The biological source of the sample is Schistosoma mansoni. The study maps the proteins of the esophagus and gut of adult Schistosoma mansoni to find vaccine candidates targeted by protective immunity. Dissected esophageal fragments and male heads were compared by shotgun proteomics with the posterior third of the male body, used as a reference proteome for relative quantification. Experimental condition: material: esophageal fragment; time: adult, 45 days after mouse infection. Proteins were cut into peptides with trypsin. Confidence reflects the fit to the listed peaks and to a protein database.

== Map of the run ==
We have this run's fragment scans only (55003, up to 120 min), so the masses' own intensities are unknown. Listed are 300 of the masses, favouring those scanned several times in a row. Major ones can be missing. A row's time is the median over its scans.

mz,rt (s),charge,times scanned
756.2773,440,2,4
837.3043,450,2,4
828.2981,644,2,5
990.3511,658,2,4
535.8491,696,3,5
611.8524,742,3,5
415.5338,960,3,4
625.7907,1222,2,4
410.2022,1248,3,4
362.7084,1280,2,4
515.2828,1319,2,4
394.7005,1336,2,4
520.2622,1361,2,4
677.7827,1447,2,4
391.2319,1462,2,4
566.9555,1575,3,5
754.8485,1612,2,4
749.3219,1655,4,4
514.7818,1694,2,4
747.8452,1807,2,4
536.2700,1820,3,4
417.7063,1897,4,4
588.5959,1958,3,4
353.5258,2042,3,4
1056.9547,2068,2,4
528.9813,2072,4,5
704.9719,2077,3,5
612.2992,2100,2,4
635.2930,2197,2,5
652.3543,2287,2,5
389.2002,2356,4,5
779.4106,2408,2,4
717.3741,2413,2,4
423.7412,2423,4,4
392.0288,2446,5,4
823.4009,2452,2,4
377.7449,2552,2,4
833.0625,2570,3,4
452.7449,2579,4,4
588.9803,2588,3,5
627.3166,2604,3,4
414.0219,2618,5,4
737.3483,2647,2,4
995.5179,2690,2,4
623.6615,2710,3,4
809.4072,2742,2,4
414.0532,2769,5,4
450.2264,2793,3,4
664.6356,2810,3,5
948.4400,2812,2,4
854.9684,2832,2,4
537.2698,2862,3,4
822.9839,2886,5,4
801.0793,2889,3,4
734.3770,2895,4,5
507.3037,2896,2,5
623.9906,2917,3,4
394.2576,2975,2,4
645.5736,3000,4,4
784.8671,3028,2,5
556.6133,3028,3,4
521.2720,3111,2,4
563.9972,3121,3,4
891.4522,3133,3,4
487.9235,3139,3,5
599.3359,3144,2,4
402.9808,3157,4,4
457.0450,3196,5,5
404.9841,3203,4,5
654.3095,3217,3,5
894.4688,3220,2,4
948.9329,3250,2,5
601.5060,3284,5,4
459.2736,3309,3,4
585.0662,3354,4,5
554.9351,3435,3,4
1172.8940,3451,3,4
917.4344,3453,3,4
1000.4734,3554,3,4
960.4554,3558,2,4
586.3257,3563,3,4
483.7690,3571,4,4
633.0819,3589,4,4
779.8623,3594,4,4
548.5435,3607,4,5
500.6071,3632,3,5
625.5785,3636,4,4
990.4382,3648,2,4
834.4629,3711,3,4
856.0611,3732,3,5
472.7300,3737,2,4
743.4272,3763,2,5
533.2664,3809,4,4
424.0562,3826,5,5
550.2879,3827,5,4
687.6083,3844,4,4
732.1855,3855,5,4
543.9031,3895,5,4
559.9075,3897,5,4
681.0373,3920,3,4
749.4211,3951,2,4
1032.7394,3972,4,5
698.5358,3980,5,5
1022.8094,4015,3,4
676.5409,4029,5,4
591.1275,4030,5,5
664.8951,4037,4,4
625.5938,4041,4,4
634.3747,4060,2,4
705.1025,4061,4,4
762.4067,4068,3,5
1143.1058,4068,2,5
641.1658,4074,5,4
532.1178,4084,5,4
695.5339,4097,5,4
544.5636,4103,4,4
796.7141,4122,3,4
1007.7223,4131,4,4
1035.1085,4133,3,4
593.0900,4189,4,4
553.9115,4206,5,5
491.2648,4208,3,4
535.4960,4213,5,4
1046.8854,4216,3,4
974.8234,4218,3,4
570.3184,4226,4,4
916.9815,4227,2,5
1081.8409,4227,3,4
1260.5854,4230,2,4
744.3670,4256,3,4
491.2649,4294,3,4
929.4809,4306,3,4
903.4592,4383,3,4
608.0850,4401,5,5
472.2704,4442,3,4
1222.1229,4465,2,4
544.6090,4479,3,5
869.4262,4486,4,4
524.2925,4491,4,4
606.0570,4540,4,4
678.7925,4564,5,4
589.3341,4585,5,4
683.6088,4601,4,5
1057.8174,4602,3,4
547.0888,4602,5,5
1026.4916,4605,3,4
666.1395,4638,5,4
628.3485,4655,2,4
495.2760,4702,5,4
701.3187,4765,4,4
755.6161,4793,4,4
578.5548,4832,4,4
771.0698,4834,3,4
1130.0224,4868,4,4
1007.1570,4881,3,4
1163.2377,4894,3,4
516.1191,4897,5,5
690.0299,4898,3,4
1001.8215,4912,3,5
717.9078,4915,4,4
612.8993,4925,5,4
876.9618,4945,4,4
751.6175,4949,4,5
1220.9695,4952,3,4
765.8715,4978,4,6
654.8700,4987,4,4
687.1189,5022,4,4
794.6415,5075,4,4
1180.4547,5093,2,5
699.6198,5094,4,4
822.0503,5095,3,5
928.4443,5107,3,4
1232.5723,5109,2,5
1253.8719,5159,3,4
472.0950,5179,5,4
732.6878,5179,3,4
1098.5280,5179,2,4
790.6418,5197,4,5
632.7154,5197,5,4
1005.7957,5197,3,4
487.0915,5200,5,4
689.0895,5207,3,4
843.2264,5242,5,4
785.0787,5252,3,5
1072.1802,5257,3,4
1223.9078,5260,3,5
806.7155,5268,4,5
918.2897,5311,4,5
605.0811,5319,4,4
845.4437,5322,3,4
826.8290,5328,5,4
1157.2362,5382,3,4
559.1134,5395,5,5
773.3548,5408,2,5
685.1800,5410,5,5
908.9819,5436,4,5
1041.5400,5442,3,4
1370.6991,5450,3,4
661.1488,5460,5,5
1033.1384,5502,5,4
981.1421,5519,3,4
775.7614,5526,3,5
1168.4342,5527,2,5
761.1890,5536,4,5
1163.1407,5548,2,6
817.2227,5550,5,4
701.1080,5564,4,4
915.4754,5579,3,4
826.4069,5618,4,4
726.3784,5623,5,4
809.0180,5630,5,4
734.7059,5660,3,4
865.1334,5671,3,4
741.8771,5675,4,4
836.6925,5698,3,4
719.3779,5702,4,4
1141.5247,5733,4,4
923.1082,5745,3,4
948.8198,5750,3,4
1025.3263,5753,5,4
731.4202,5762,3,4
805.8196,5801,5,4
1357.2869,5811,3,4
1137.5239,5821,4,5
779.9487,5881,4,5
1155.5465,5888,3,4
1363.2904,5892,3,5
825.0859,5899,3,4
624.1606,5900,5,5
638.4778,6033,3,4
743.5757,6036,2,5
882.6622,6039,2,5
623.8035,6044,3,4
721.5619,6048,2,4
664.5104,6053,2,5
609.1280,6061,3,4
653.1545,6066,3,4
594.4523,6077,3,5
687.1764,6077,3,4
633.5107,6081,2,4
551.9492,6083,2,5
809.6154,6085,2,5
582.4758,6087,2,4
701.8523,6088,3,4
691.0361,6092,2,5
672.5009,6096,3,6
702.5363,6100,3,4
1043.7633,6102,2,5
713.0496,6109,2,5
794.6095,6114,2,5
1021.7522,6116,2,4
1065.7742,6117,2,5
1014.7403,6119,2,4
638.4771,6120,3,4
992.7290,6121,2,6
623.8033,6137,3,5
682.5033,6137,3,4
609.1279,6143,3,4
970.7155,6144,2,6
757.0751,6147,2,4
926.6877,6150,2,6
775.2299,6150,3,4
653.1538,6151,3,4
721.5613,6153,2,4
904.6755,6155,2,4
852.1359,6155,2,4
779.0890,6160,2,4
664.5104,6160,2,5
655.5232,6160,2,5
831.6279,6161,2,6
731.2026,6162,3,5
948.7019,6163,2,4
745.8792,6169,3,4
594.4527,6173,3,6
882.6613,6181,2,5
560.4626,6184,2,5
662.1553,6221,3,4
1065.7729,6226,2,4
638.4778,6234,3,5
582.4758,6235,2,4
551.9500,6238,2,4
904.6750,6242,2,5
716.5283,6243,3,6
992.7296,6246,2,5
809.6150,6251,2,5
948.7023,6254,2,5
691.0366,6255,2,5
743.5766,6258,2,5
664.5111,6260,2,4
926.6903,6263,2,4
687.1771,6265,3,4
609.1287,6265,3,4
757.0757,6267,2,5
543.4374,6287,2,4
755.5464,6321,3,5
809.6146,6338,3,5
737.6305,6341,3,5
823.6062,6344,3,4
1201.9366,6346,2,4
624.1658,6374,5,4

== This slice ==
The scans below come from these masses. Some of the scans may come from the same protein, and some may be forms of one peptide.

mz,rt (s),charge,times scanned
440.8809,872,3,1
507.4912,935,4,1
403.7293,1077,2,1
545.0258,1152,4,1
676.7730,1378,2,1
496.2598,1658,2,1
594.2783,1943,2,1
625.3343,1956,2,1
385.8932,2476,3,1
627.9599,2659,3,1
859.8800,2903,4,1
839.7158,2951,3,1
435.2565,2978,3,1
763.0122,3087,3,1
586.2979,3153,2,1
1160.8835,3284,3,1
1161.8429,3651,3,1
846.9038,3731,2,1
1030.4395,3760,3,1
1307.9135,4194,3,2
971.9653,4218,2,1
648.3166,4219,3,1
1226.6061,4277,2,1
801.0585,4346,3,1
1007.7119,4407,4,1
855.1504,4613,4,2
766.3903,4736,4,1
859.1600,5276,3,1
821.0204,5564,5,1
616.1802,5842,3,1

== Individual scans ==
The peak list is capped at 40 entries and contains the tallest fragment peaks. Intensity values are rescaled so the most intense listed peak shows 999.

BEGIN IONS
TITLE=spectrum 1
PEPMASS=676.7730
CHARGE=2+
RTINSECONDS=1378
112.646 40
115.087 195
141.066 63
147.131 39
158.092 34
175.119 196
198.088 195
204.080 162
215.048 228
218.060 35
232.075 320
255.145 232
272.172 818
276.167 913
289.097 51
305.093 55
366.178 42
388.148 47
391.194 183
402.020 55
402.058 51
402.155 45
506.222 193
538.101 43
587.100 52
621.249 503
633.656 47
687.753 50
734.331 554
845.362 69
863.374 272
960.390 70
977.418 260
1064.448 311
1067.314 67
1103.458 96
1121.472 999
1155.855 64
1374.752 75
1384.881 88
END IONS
Possible sequences: {"AC(cam)GSNELDDDTR": "confident"}
Source protein: Family C2 unassigned peptidase (C02 family) (A0A3Q0KBN6)
Matched peaks: 1121.472 = y10 | 276.167 = y2 | 734.331 = y6 | 621.249 = y5 | 232.075 = b2 | 1064.448 = y9 | 863.374 = y7 | 977.418 = y8 | 175.119 = y1 | 506.222 = y4 | 391.194 = y3 | 204.080 = a2 | 1103.458 = y10-H2O | 960.390 = y8-NH3 | 845.362 = y7-H2O | 305.093 = int(C(cam)GS) | 289.097 = b3 | 388.148 = int(GSNE) | 218.060 = int(C(cam)G) | 158.092 = y1-NH3

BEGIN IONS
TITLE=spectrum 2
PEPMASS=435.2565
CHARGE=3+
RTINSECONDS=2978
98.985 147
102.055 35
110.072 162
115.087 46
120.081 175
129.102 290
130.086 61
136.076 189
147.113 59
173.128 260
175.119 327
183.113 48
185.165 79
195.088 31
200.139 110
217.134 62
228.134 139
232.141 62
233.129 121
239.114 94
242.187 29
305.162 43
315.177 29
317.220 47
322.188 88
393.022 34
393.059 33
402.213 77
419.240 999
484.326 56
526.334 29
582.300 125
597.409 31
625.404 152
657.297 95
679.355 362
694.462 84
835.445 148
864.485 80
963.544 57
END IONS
Possible sequences: {"INIKGVPYPFR": "confident"}
Source protein: ESF1 domain-containing protein (A0A5K4FFU6)
Matched peaks: 419.240 = y3 | 679.355 = y5 | 175.119 = y1 | 136.076 = imm Y | 120.081 = imm F | 625.404 = b6 | 835.445 = y7 | 228.134 = b2 | 582.300 = y4 | 200.139 = a2 | 322.188 = y2 | 402.213 = y3-NH3 | 963.544 = y8 | 305.162 = y2-NH3 | 597.409 = a6 | 242.187 = int(IK) | 526.334 = b5

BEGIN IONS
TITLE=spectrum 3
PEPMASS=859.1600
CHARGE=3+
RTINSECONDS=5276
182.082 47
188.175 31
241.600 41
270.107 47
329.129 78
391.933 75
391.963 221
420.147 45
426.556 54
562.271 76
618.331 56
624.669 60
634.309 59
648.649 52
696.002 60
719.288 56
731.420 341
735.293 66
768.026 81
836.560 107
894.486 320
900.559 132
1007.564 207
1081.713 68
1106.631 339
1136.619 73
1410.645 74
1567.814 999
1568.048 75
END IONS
Possible sequences: {"HAQPALLYLVPAC(cam)LGAPLLM(ox)ALVK": "fairly confident"}
Source protein: Signal peptide peptidase (A0A5K4FCU6)
Matched peaks: 731.420 = b7 | 1106.631 = b10 | 894.486 = b8 | 1007.564 = b9 | 900.559 = y8 | 836.560 = y8-CH4SO | 329.129 = int(PAC(cam)) | 618.331 = b6

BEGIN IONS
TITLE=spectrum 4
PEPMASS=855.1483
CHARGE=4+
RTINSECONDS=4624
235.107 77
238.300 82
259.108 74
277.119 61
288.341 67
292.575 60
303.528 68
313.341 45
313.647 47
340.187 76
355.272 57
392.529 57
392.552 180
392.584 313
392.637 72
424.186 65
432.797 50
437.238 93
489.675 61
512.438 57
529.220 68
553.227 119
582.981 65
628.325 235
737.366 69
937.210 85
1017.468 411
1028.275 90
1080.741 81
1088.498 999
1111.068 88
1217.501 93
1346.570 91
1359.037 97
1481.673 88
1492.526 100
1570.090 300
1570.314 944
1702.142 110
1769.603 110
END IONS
Possible sequences: {"(ac)-SFFELVHDAPPIEVYALTEAC(cam)NEDKDTHK": "fairly confident"}
Source protein: Aspartate aminotransferase (G4VC15)
Matched peaks: 1088.498 = b9 | 1017.468 = b8 | 553.227 = b4 | 1217.501 = y10 | 437.238 = int(PPIE) | 1346.570 = y11 | 340.187 = int(PIE) | 259.108 = b2-H2O | 424.186 = b3 | 277.119 = b2

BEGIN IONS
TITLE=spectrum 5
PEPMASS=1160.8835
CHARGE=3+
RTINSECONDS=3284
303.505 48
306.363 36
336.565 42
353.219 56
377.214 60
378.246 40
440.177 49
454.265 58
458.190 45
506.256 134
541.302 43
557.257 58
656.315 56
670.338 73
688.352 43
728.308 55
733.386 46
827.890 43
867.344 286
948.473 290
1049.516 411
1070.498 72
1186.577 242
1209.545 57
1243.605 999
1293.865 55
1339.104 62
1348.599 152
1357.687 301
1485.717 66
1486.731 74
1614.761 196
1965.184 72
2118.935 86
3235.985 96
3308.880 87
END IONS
Possible sequences: {"IVGTTSEVC(cam)STVEDSSTLEEIGHTSQNIETTR": "fairly confident"}
Source protein: Putative scythe/bat3 (A0A3Q0KKY7)
Matched peaks: 1243.605 = y11 | 1049.516 = y9 | 948.473 = y8 | 1186.577 = y10 | 1614.761 = y14 | 506.256 = y4 | 1486.731 = y13 M+1 | 670.338 = b7-H2O | 1485.717 = y13 | 1339.104 = y24-NH3 2+ | 377.214 = y3 | 454.265 = b5-H2O | 353.219 = b4-H2O | 733.386 = y6 | 541.302 = b6-H2O | 688.352 = b7

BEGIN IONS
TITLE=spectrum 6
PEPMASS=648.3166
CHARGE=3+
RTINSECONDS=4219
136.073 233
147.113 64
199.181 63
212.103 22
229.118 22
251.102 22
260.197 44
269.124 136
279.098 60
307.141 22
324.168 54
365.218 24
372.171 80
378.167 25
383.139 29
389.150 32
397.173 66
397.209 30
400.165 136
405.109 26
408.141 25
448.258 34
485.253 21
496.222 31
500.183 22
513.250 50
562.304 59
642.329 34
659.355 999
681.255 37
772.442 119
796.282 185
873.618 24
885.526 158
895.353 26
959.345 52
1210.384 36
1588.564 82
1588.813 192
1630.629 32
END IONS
Possible sequences: {"YDEC(cam)LDYVLIPNGMIK": "confident"}
Source protein: Hypoxanthine-guanine phosphoribosyltransferase (HGPRT, P09383)
Matched peaks: 659.355 = y6 | 136.073 = imm Y | 796.282 = b6 | 885.526 = y8 | 269.124 = int(PNG) | 400.165 = int(PNGM) | 772.442 = y7 | 147.113 = y1 | 279.098 = b2 | 562.304 = y5 | 959.345 = b7 | 513.250 = int(PNGMI) | 260.197 = y2 | 681.255 = b5 | 448.258 = y4 | 642.329 = y6-NH3 | 389.150 = int(C(cam)LD) | 405.109 = int(DEC(cam)) | 378.167 = int(DYV) | 408.141 = b3 | 229.118 = int(LD) | 251.102 = a2 | 212.103 = int(PN)

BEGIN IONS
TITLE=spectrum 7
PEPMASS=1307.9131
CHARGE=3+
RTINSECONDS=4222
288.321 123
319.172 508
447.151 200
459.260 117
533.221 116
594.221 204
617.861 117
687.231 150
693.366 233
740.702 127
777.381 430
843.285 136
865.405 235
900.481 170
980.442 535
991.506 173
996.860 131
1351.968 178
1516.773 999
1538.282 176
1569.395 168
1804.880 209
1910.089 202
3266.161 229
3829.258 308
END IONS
Possible sequences: no peptide assigned

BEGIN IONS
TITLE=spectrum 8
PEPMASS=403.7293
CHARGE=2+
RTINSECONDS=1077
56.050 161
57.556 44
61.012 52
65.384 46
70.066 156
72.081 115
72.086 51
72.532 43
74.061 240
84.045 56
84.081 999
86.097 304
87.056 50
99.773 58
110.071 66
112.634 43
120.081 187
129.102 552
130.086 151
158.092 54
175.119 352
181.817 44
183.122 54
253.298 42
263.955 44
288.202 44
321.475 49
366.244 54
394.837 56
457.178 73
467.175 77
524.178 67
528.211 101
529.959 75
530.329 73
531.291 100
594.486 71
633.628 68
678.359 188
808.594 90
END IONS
Possible sequences: unidentified

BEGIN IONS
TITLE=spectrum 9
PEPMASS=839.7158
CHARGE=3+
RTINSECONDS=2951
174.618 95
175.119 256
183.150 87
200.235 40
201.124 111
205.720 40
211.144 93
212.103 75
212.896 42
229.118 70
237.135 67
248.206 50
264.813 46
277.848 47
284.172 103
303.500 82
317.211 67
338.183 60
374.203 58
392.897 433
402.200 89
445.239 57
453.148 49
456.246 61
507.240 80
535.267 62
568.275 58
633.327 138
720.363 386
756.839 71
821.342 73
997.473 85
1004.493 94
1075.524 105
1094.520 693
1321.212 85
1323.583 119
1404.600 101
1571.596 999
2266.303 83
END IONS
Possible sequences: {"SSNLVAAC(cam)EYVNDPNYSVNSASR": "fairly confident"}
Source protein: Putative scythe/bat3 (A0A3Q0KKY7)
Matched peaks: 1094.520 = y10 | 720.363 = y7 | 175.119 = y1 | 633.327 = y6 | 1323.583 = y12 | 402.200 = b4 | 997.473 = y9 | 374.203 = a4

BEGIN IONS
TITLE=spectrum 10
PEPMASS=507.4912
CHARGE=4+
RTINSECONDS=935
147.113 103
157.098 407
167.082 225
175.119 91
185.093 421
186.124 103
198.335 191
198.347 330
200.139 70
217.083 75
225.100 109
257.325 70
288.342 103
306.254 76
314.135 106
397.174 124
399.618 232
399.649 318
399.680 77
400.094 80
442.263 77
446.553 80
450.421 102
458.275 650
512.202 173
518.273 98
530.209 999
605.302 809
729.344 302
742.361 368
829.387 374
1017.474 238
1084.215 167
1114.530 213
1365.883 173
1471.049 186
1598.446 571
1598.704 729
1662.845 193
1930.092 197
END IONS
Possible sequences: {"AKPSETDPSPSTSHSTNQR": "confident"}
Source protein: Putative scythe/bat3 (A0A3Q0KKY7)
Matched peaks: 530.209 = int(PSETD) | 605.302 = y5 | 829.387 = y7 | 742.361 = y6 | 729.344 = b7 | 1017.474 = y9 | 1114.530 = y10 | 397.174 = int(DPSP) | 314.135 = int(PSE) | 518.273 = y4 | 175.119 = y1 | 200.139 = b2

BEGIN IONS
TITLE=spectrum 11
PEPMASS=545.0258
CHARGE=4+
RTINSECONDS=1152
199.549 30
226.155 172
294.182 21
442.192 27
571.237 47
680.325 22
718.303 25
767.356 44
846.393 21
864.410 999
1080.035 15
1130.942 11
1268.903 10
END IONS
Possible sequences: unknown

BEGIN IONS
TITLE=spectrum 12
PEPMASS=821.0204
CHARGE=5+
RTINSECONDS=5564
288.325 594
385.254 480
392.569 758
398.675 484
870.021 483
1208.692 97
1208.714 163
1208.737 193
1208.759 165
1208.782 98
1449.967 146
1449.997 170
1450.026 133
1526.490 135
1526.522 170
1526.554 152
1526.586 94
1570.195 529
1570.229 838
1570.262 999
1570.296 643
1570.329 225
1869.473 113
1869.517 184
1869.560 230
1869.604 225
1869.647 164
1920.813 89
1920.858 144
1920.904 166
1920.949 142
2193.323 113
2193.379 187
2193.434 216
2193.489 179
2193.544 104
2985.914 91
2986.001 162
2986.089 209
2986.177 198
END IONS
Possible sequences: unassigned

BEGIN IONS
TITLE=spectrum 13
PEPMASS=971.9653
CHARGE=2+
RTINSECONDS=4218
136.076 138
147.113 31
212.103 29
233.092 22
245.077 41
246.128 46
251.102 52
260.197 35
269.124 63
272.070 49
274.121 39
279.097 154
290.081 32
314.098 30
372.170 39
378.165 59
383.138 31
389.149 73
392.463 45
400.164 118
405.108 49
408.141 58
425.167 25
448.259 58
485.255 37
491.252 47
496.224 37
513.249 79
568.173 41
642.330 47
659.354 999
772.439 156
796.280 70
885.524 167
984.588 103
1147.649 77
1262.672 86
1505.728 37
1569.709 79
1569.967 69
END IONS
Same neutral mass as scan 6, in a different charge state and at about the same time. The peaks in common include that scan's b3, b6, y1, y2, y4, y6, y7 and y8.
Possible sequences: {"YDEC(cam)LDYVLIPNGMIK": "confident"}
Source protein: Hypoxanthine-guanine phosphoribosyltransferase (HGPRT, P09383)
Matched peaks: 659.354 = y6 | 885.524 = y8 | 772.439 = y7 | 279.097 = b2 | 136.076 = imm Y | 400.164 = int(PNGM) | 984.588 = y9 | 1262.672 = y11 | 513.249 = int(PNGMI) | 1147.649 = y10 | 389.149 = int(C(cam)LD) | 796.280 = b6 | 269.124 = int(PNG) | 378.165 = int(DYV) | 448.259 = y4 | 408.141 = b3 | 251.102 = a2 | 405.108 = int(DEC(cam)) | 272.070 = int(EC(cam)-H2O) | 642.330 = y6-NH3 | 491.252 = int(LDYV) | 246.128 = int(C(cam)L-CO) | 245.077 = int(DE) | 568.173 = b4 | 274.121 = int(C(cam)L) | 260.197 = y2 | 290.081 = int(EC(cam)) | 147.113 = y1 | 212.103 = int(PN)

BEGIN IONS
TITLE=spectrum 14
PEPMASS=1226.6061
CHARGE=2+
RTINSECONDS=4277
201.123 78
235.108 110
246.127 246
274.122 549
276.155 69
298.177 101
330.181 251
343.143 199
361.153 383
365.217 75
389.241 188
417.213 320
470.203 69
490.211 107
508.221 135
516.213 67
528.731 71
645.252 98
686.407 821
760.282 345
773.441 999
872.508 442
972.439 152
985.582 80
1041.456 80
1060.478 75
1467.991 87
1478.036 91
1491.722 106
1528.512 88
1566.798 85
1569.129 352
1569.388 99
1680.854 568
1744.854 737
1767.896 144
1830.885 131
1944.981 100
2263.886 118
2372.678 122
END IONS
Possible sequences: {"FSIC(cam)ISPGVM(ox)DEDIVSPSLLEK": "fairly confident"}
Source protein: Large ribosomal subunit protein eL22 (G4LV42)
Matched peaks: 773.441 = y7 | 686.407 = y6 | 1744.854 = y16 | 274.122 = int(IC(cam)) | 872.508 = y8 | 361.153 = int(SIC(cam)) | 330.181 = b3-H2O | 246.127 = int(IC(cam)-CO) | 343.143 = int(SIC(cam)-H2O) | 389.241 = y3 | 1767.896 = y17-CH4SO | 508.221 = b4 | 235.108 = b2 | 490.211 = b4-H2O | 1491.722 = y13 | 298.177 = int(ISP) | 1944.981 = y18 | 645.252 = int(PGVM(ox)DE) | 201.123 = int(SI) | 276.155 = y2 | 516.213 = int(PGVM(ox)D)

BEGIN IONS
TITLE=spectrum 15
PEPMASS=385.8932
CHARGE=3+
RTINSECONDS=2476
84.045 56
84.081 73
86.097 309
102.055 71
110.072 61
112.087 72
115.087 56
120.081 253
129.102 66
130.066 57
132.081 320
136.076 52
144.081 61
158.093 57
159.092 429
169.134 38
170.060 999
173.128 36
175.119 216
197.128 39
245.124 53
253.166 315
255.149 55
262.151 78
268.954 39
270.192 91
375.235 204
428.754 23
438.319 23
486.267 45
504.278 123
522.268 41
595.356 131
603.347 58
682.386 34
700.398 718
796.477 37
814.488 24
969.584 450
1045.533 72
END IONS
Possible sequences: {"WLRPVELSR": "confident"}
Source protein: Family C2 unassigned peptidase (C02 family) (A0A3Q0KBN6)
Matched peaks: 700.398 = y6 | 969.584 = y8 | 159.092 = imm W | 86.097 = imm L/I | 175.119 = y1 | 375.235 = y3 | 504.278 = y4 | 270.192 = int(LR) | 262.151 = y2 | 112.087 = imm R-NH3 | 102.055 = imm E | 603.347 = y5 | 158.093 = y1-NH3 | 84.045 = imm E-H2O | 245.124 = y2-NH3 | 486.267 = y4-H2O | 197.128 = int(PV) | 169.134 = int(PV-CO) | 682.386 = y6-H2O | 428.754 = y7 2+

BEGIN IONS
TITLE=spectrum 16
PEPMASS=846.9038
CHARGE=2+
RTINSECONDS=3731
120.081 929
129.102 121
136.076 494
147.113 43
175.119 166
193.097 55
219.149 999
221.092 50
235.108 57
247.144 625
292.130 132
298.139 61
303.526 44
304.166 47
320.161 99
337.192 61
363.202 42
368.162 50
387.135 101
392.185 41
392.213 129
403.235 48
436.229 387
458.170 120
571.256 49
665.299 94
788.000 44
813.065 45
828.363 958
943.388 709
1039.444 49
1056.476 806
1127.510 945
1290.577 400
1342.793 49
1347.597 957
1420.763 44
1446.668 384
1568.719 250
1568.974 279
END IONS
Possible sequences: {"FVVGYALDYNDNFR": "confident"}
Source protein: Hypoxanthine-guanine phosphoribosyltransferase (HGPRT, P09383)
Matched peaks: 219.149 = a2 | 828.363 = y6 | 1347.597 = y11 | 1127.510 = y9 | 120.081 = imm F | 1056.476 = y8 | 943.388 = y7 | 247.144 = b2 | 136.076 = imm Y | 1290.577 = y10 | 436.229 = y3 | 1446.668 = y12 | 175.119 = y1 | 292.130 = int(GYA) | 320.161 = int(VGY) | 665.299 = y5 | 235.108 = int(YA) | 193.097 = int(GY-CO) | 221.092 = int(GY) | 1039.444 = y8-NH3 | 403.235 = b4 | 392.185 = int(LDY)

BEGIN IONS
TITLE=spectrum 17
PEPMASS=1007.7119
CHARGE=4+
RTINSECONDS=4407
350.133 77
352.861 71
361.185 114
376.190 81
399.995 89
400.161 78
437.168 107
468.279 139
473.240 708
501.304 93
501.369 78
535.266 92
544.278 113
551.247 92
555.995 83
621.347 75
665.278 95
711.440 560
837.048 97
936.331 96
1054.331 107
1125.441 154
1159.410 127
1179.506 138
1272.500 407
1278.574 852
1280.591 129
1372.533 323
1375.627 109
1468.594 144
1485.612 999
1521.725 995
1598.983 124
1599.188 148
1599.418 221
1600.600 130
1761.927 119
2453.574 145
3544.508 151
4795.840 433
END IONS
Possible sequences: {"NVFDDEDLHGDDLPFLDAYSDLPSDEMNHPISAVPK": "tentative"}
Source protein: Putative scythe/bat3 (A0A3Q0KKY7), if the peptide is right
Matched peaks: 1485.612 = b13 | 1521.725 = y14 | 473.240 = int(DLPF) | 711.440 = y7 | 1372.533 = b12 | 1125.441 = b10-NH3 | 1468.594 = b13-NH3 | 468.279 = int(PISAV) | 361.185 = b3 | 544.278 = int(PFLDA) | 437.168 = int(DAYS) | 501.304 = y5 | 350.133 = int(DAY)

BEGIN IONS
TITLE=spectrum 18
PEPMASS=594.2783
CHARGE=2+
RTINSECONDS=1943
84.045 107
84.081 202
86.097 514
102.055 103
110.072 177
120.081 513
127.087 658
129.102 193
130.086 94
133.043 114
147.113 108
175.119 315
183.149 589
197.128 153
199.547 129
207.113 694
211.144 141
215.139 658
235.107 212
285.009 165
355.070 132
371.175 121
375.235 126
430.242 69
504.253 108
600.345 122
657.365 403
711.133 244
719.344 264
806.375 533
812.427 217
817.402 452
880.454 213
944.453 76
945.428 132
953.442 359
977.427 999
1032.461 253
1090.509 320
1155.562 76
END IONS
Possible sequences: {"SFFSSQSNQR": "confident"}
Source protein: Putative cop-coated vesicle membrane protein P24 (Emp24/gp25l family) (G4VMT8)
Matched peaks: 207.113 = a2 | 806.375 = y7 | 120.081 = imm F | 953.442 = y8 | 175.119 = y1 | 719.344 = y6 | 235.107 = b2 | 504.253 = y4 | 84.045 = imm Q-NH3

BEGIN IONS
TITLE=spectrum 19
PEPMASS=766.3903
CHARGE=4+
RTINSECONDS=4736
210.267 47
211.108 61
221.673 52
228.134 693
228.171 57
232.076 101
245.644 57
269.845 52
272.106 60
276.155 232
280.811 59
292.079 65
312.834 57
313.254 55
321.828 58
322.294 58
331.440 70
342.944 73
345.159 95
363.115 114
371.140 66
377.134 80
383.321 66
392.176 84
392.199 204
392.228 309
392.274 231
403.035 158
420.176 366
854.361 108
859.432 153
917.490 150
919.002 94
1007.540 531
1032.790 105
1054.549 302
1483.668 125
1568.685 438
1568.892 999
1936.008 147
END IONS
Possible sequences: {"INMC(cam)ALTTNNIEHIAQAIHDTVINVKE": "tentative"}
Source protein: Aspartate aminotransferase (G4VC15), if the peptide is right
Matched peaks: 228.134 = b2 | 1054.549 = y9 | 276.155 = y2 | 917.490 = y8 | 363.115 = int(MC(cam)A) | 345.159 = int(C(cam)AL) | 211.108 = b2-NH3

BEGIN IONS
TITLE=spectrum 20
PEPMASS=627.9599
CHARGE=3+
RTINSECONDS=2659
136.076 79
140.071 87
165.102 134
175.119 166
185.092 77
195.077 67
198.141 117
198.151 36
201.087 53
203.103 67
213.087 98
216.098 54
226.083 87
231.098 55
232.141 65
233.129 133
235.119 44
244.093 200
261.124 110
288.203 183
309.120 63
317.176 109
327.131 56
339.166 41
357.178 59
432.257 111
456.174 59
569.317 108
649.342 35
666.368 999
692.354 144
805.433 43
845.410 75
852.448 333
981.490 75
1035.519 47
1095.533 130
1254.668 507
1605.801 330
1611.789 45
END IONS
Possible sequences: {"ETNEAELNEWPHSIGR": "confident"}
Source protein: Putative cationic amino acid transporter (G4VCI8)
Matched peaks: 666.368 = y6 | 852.448 = y7 | 244.093 = int(NE) | 175.119 = y1 | 1095.533 = y9 | 432.257 = y4 | 569.317 = y5 | 213.087 = b2-H2O | 226.083 = int(NE-H2O) | 981.490 = y8 | 203.103 = a2 | 232.141 = y2 | 357.178 = int(ELN) | 456.174 = b4-H2O | 327.131 = b3-H2O | 231.098 = b2 | 216.098 = int(TN) | 201.087 = int(EA) | 235.119 = int(PH) | 339.166 = int(ELN-H2O) | 649.342 = y6-NH3

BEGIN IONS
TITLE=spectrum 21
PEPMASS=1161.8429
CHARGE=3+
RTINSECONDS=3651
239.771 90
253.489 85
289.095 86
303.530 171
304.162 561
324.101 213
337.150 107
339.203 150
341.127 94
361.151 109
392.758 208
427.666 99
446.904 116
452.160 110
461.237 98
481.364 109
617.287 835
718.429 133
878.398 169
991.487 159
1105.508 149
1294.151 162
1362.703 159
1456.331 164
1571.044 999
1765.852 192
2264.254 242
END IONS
Possible sequences: {"YC(cam)QPQLYSGQWNELESHEENLNFPTDER": "fairly confident"}
Source protein: Putative cationic amino acid transporter (G4VCI8)
Matched peaks: 617.287 = y5 | 304.162 = y2 | 324.101 = b2 | 878.398 = y7 | 991.487 = y8 | 339.203 = int(PQL) | 452.160 = b3

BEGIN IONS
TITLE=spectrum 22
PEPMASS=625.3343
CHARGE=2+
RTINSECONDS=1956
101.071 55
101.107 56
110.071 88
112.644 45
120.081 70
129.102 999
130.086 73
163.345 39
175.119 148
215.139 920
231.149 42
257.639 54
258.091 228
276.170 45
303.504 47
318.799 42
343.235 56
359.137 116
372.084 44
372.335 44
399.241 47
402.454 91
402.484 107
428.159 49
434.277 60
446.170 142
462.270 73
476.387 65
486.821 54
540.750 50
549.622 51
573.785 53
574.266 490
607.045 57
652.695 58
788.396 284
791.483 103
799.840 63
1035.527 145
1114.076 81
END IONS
Possible sequences: {"KFSVPC(cam)TSKPV": "fairly confident"}
Source protein: Hypoxanthine-guanine phosphoribosyltransferase (HGPRT, P09383)
Matched peaks: 215.139 = y2 | 574.266 = int(PC(cam)TSK) | 788.396 = y7 | 1035.527 = b9 | 446.170 = int(PC(cam)TS) | 359.137 = int(PC(cam)T) | 462.270 = b4 | 120.081 = imm F | 434.277 = a4 | 101.107 = a1 | 343.235 = y3 | 276.170 = b2

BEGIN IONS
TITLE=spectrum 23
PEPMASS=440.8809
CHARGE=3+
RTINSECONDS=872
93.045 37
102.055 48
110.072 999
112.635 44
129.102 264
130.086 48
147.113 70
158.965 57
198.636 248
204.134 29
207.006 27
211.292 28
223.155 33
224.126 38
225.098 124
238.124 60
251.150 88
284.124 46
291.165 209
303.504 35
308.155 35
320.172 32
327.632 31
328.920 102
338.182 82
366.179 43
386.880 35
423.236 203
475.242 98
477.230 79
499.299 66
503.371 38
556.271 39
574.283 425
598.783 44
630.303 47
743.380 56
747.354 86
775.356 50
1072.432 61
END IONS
Possible sequences: {"HSIHASNPGESGK": "confident"}
Source protein: Putative cationic amino acid transporter (G4VCI8)
Matched peaks: 110.072 = imm H | 574.283 = y6 | 129.102 = y1-H2O | 291.165 = y3 | 225.098 = b2 | 475.242 = b4 | 251.150 = int(IH) | 747.354 = b7 | 338.182 = b3 | 477.230 = y5 | 147.113 = y1 | 238.124 = b4 2+ | 775.356 = y8 | 102.055 = imm E | 130.086 = y1-NH3 | 284.124 = int(PGE) | 556.271 = y6-H2O | 308.155 = b6-H2O 2+ | 223.155 = int(IH-CO) | 320.172 = b3-H2O | 204.134 = y2

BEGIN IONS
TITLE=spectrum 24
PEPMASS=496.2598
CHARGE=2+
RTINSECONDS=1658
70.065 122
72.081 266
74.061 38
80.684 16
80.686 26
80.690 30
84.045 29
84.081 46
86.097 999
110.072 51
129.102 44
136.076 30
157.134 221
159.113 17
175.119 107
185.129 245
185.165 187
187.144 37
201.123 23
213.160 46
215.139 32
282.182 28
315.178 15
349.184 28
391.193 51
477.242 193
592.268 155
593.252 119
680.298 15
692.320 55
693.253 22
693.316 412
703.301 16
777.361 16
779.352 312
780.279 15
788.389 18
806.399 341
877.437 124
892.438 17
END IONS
Possible sequences: {"VLSVSDTDR": "fairly confident"}
Source protein: Putative scythe/bat3 (A0A3Q0KKY7)
Matched peaks: 86.097 = imm L/I | 779.352 = y7 | 72.081 = imm V | 185.165 = a2 | 593.252 = y5 | 175.119 = y1 | 692.320 = y6 | 391.193 = y3 | 213.160 = b2 | 74.061 = imm T | 282.182 = b3-H2O | 201.123 = int(LS) | 892.438 = y8

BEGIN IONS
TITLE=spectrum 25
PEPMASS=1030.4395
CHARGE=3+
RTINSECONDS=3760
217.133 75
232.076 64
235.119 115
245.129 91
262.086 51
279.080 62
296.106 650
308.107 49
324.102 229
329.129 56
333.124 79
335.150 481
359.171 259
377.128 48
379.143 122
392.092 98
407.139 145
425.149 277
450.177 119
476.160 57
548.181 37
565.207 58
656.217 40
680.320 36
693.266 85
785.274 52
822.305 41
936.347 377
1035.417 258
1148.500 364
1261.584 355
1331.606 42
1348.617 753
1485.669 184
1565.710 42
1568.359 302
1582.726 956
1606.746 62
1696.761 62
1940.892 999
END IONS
Possible sequences: {"C(cam)YTC(cam)AFC(cam)SVPFNPHSLLVNEQDDC(cam)R": "confident"}
Source protein: ESF1 domain-containing protein (A0A5K4FFU6)
Matched peaks: 1940.892 = y16 | 1582.726 = y13 | 1348.617 = y11 | 296.106 = a2 | 335.150 = y2 | 936.347 = y7 | 1148.500 = y9 | 1261.584 = y10 | 425.149 = b3 | 359.171 = int(PFN) | 1035.417 = y8 | 324.102 = b2 | 1485.669 = y12 | 407.139 = b3-H2O | 379.143 = int(C(cam)AF) | 450.177 = y3 | 235.119 = int(PH) | 245.129 = int(PF) | 693.266 = y5 | 333.124 = int(TC(cam)A) | 217.133 = int(PF-CO) | 232.076 = int(C(cam)A) | 1696.761 = y14 | 565.207 = y4 | 785.274 = b6-H2O | 262.086 = int(TC(cam)) | 308.107 = int(FC(cam)) | 1565.710 = y13-NH3 | 822.305 = y6 | 656.217 = b5 | 548.181 = y4-NH3 | 680.320 = int(PFNPHS)

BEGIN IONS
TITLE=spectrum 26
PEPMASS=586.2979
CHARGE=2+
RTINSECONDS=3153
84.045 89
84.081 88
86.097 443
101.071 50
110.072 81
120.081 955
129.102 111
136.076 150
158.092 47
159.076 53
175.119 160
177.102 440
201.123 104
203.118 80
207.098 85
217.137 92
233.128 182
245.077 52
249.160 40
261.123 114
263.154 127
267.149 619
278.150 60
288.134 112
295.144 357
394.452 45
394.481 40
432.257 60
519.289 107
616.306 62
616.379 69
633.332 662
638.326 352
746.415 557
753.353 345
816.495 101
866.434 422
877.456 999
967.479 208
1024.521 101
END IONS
Possible sequences: {"FFMINSSVAR": "confident"}
Source protein: Family C2 unassigned peptidase (C02 family) (A0A3Q0KBN6)
Matched peaks: 877.456 = y8 | 120.081 = imm F | 633.332 = y6 | 267.149 = a2 | 746.415 = y7 | 86.097 = imm L/I | 295.144 = b2 | 175.119 = y1 | 519.289 = y5 | 1024.521 = y9 | 616.306 = y6-NH3 | 432.257 = y4 | 158.092 = y1-NH3

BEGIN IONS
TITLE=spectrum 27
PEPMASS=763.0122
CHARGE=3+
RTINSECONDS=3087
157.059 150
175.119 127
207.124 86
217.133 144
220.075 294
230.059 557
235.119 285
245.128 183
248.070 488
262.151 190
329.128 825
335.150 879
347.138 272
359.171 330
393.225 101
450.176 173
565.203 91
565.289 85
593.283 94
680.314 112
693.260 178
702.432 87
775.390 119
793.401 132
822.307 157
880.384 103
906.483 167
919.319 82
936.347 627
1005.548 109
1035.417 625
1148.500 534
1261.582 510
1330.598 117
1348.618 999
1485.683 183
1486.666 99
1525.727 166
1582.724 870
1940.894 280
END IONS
Compared with scan 25, the neutral mass is about 802.28 Da lighter. Shared peaks include scan 25's y7, y8, y9, y10, y11, y12, y13 and y16.
Possible sequences: {"C(cam)SVPFNPHSLLVNEQDDC(cam)R": "confident"}
Source protein: ESF1 domain-containing protein (A0A5K4FFU6)
Matched peaks: 1348.618 = y11 | 335.150 = y2 | 1582.724 = y13 | 329.128 = b3-H2O | 936.347 = y7 | 1035.417 = y8 | 230.059 = b2-H2O | 1148.500 = y9 | 1261.582 = y10 | 248.070 = b2 | 359.171 = int(PFN) | 220.075 = a2 | 235.119 = int(PH) | 1940.894 = y16 | 347.138 = b3 | 245.128 = int(PF) | 1485.683 = y12 | 693.260 = y5 | 450.176 = y3 | 822.307 = y6 | 217.133 = int(PF-CO) | 175.119 = y1 | 1330.598 = y11-H2O | 680.314 = int(PFNPHS) | 593.283 = int(PFNPH) | 565.203 = y4 | 207.124 = int(PH-CO) | 919.319 = y7-NH3

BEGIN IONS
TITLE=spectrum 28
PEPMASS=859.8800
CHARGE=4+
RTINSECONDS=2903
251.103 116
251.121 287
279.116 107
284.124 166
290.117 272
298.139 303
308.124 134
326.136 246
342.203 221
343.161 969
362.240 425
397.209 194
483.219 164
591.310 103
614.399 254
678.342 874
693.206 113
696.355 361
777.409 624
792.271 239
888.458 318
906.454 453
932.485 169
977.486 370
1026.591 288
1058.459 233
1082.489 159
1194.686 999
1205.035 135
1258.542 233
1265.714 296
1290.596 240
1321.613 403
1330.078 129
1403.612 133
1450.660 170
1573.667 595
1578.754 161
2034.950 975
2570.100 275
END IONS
Possible sequences: {"NDLSAMFSYEDEPETEKESQEAEVSNDSKK": "fairly confident"}
Source protein: Signal peptide peptidase (A0A5K4FCU6)
Matched peaks: 2034.950 = y18 | 343.161 = b3 | 678.342 = y6 | 777.409 = y7 | 906.454 = y8 | 362.240 = y3 | 1321.613 = y12 | 977.486 = y9 | 251.121 = int(MF-CO) | 290.117 = int(SAM) | 326.136 = b3-NH3 | 1450.660 = y13 | 483.219 = b5-H2O | 1578.754 = y14 | 1082.489 = y19 2+ | 251.103 = int(SY) | 279.116 = int(MF) | 591.310 = y5

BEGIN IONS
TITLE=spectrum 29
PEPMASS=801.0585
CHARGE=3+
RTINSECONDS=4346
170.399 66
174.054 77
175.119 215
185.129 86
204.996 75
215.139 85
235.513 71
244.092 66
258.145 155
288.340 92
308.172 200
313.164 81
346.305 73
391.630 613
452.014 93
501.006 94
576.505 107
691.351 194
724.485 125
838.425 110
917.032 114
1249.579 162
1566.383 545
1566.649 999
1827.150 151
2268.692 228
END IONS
Possible sequences: unidentified

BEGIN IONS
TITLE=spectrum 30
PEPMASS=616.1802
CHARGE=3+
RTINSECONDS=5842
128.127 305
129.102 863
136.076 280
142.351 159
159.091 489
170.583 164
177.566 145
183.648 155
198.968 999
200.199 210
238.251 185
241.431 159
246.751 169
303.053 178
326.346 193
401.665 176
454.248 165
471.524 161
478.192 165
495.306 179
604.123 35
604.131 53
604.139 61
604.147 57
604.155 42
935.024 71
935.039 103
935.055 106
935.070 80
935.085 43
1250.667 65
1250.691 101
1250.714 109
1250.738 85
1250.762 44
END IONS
Possible sequences: no confident match

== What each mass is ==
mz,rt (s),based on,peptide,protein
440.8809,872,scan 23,HSIHASNPGESGK,Putative cationic amino acid transporter (G4VCI8)
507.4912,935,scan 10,AKPSETDPSPSTSHSTNQR,Putative scythe/bat3 (A0A3Q0KKY7)
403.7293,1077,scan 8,unassigned,-
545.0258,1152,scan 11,unassigned,-
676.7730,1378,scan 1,AC(cam)GSNELDDDTR,Family C2 unassigned peptidase (C02 family) (A0A3Q0KBN6)
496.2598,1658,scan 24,VLSVSDTDR,Putative scythe/bat3 (A0A3Q0KKY7)
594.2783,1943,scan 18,SFFSSQSNQR,Putative cop-coated vesicle membrane protein P24 (Emp24/gp25l family) (G4VMT8)
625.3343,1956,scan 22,KFSVPC(cam)TSKPV,HGPRT
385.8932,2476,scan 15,WLRPVELSR,Family C2 unassigned peptidase (C02 family) (A0A3Q0KBN6)
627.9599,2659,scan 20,ETNEAELNEWPHSIGR,Putative cationic amino acid transporter (G4VCI8)
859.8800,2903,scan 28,NDLSAMFSYEDEPETEKESQEAEVSNDSKK,Signal peptide peptidase (A0A5K4FCU6)
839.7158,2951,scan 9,SSNLVAAC(cam)EYVNDPNYSVNSASR,Putative scythe/bat3 (A0A3Q0KKY7)
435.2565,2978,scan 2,INIKGVPYPFR,ESF1 domain-containing protein (A0A5K4FFU6)
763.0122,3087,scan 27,C(cam)SVPFNPHSLLVNEQDDC(cam)R,ESF1 domain-containing protein (A0A5K4FFU6)
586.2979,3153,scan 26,FFMINSSVAR,Family C2 unassigned peptidase (C02 family) (A0A3Q0KBN6)
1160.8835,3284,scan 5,IVGTTSEVC(cam)STVEDSSTLEEIGHTSQNIETTR,Putative scythe/bat3 (A0A3Q0KKY7)
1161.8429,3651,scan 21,YC(cam)QPQLYSGQWNELESHEENLNFPTDER,Putative cationic amino acid transporter (G4VCI8)
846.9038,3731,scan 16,FVVGYALDYNDNFR,HGPRT
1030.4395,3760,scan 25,C(cam)YTC(cam)AFC(cam)SVPFNPHSLLVNEQDDC(cam)R,ESF1 domain-containing protein (A0A5K4FFU6)
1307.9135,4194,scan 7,unassigned,-
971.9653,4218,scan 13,YDEC(cam)LDYVLIPNGMIK,HGPRT
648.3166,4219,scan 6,YDEC(cam)LDYVLIPNGMIK,HGPRT
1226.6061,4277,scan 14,FSIC(cam)ISPGVM(ox)DEDIVSPSLLEK,Large ribosomal subunit protein eL22 (G4LV42)
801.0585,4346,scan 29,unassigned,-
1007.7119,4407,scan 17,NVFDDEDLHGDDLPFLDAYSDLPSDEMNHPISAVPK (uncertain),"Putative scythe/bat3 (A0A3Q0KKY7), if the peptide is right"
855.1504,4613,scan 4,(ac)-SFFELVHDAPPIEVYALTEAC(cam)NEDKDTHK,Aspartate aminotransferase (G4VC15)
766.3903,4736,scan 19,INMC(cam)ALTTNNIEHIAQAIHDTVINVKE (uncertain),"Aspartate aminotransferase (G4VC15), if the peptide is right"
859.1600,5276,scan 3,HAQPALLYLVPAC(cam)LGAPLLM(ox)ALVK,Signal peptide peptidase (A0A5K4FCU6)
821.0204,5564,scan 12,unassigned,-
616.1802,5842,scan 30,unassigned,-

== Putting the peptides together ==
- Scans 1, 15 and 26: 3 peptides of Family C2 unassigned peptidase (C02 family) (A0A3Q0KBN6). These scans cover residues 67-75, 453-462 and 507-518 of its 704 residues.
- Scans 2, 25 and 27: 3 peptides of ESF1 domain-containing protein (A0A5K4FFU6). These scans cover residues 28-52 and 57-67 of its 95 residues.
- Scans 3 and 28: 2 peptides of Signal peptide peptidase (A0A5K4FCU6). These scans cover residues 313-366 of its 368 residues.
- Scans 5, 9, 10 and 24: 4 peptides of Putative scythe/bat3 (A0A3Q0KKY7). These scans cover residues 187-205, 311-342, 444-452 and 850-872 of its 1385 residues. Scan 17 may belong here too.
- Scans 6, 13, 16 and 22: 3 peptides of Hypoxanthine-guanine phosphoribosyltransferase (HGPRT, P09383). These scans cover residues 85-100, 246-259 and 274-284 of its 284 residues.
- Scans 20, 21 and 23: 3 peptides of Putative cationic amino acid transporter (G4VCI8). These scans cover residues 417-444, 453-468 and 599-611 of its 647 residues.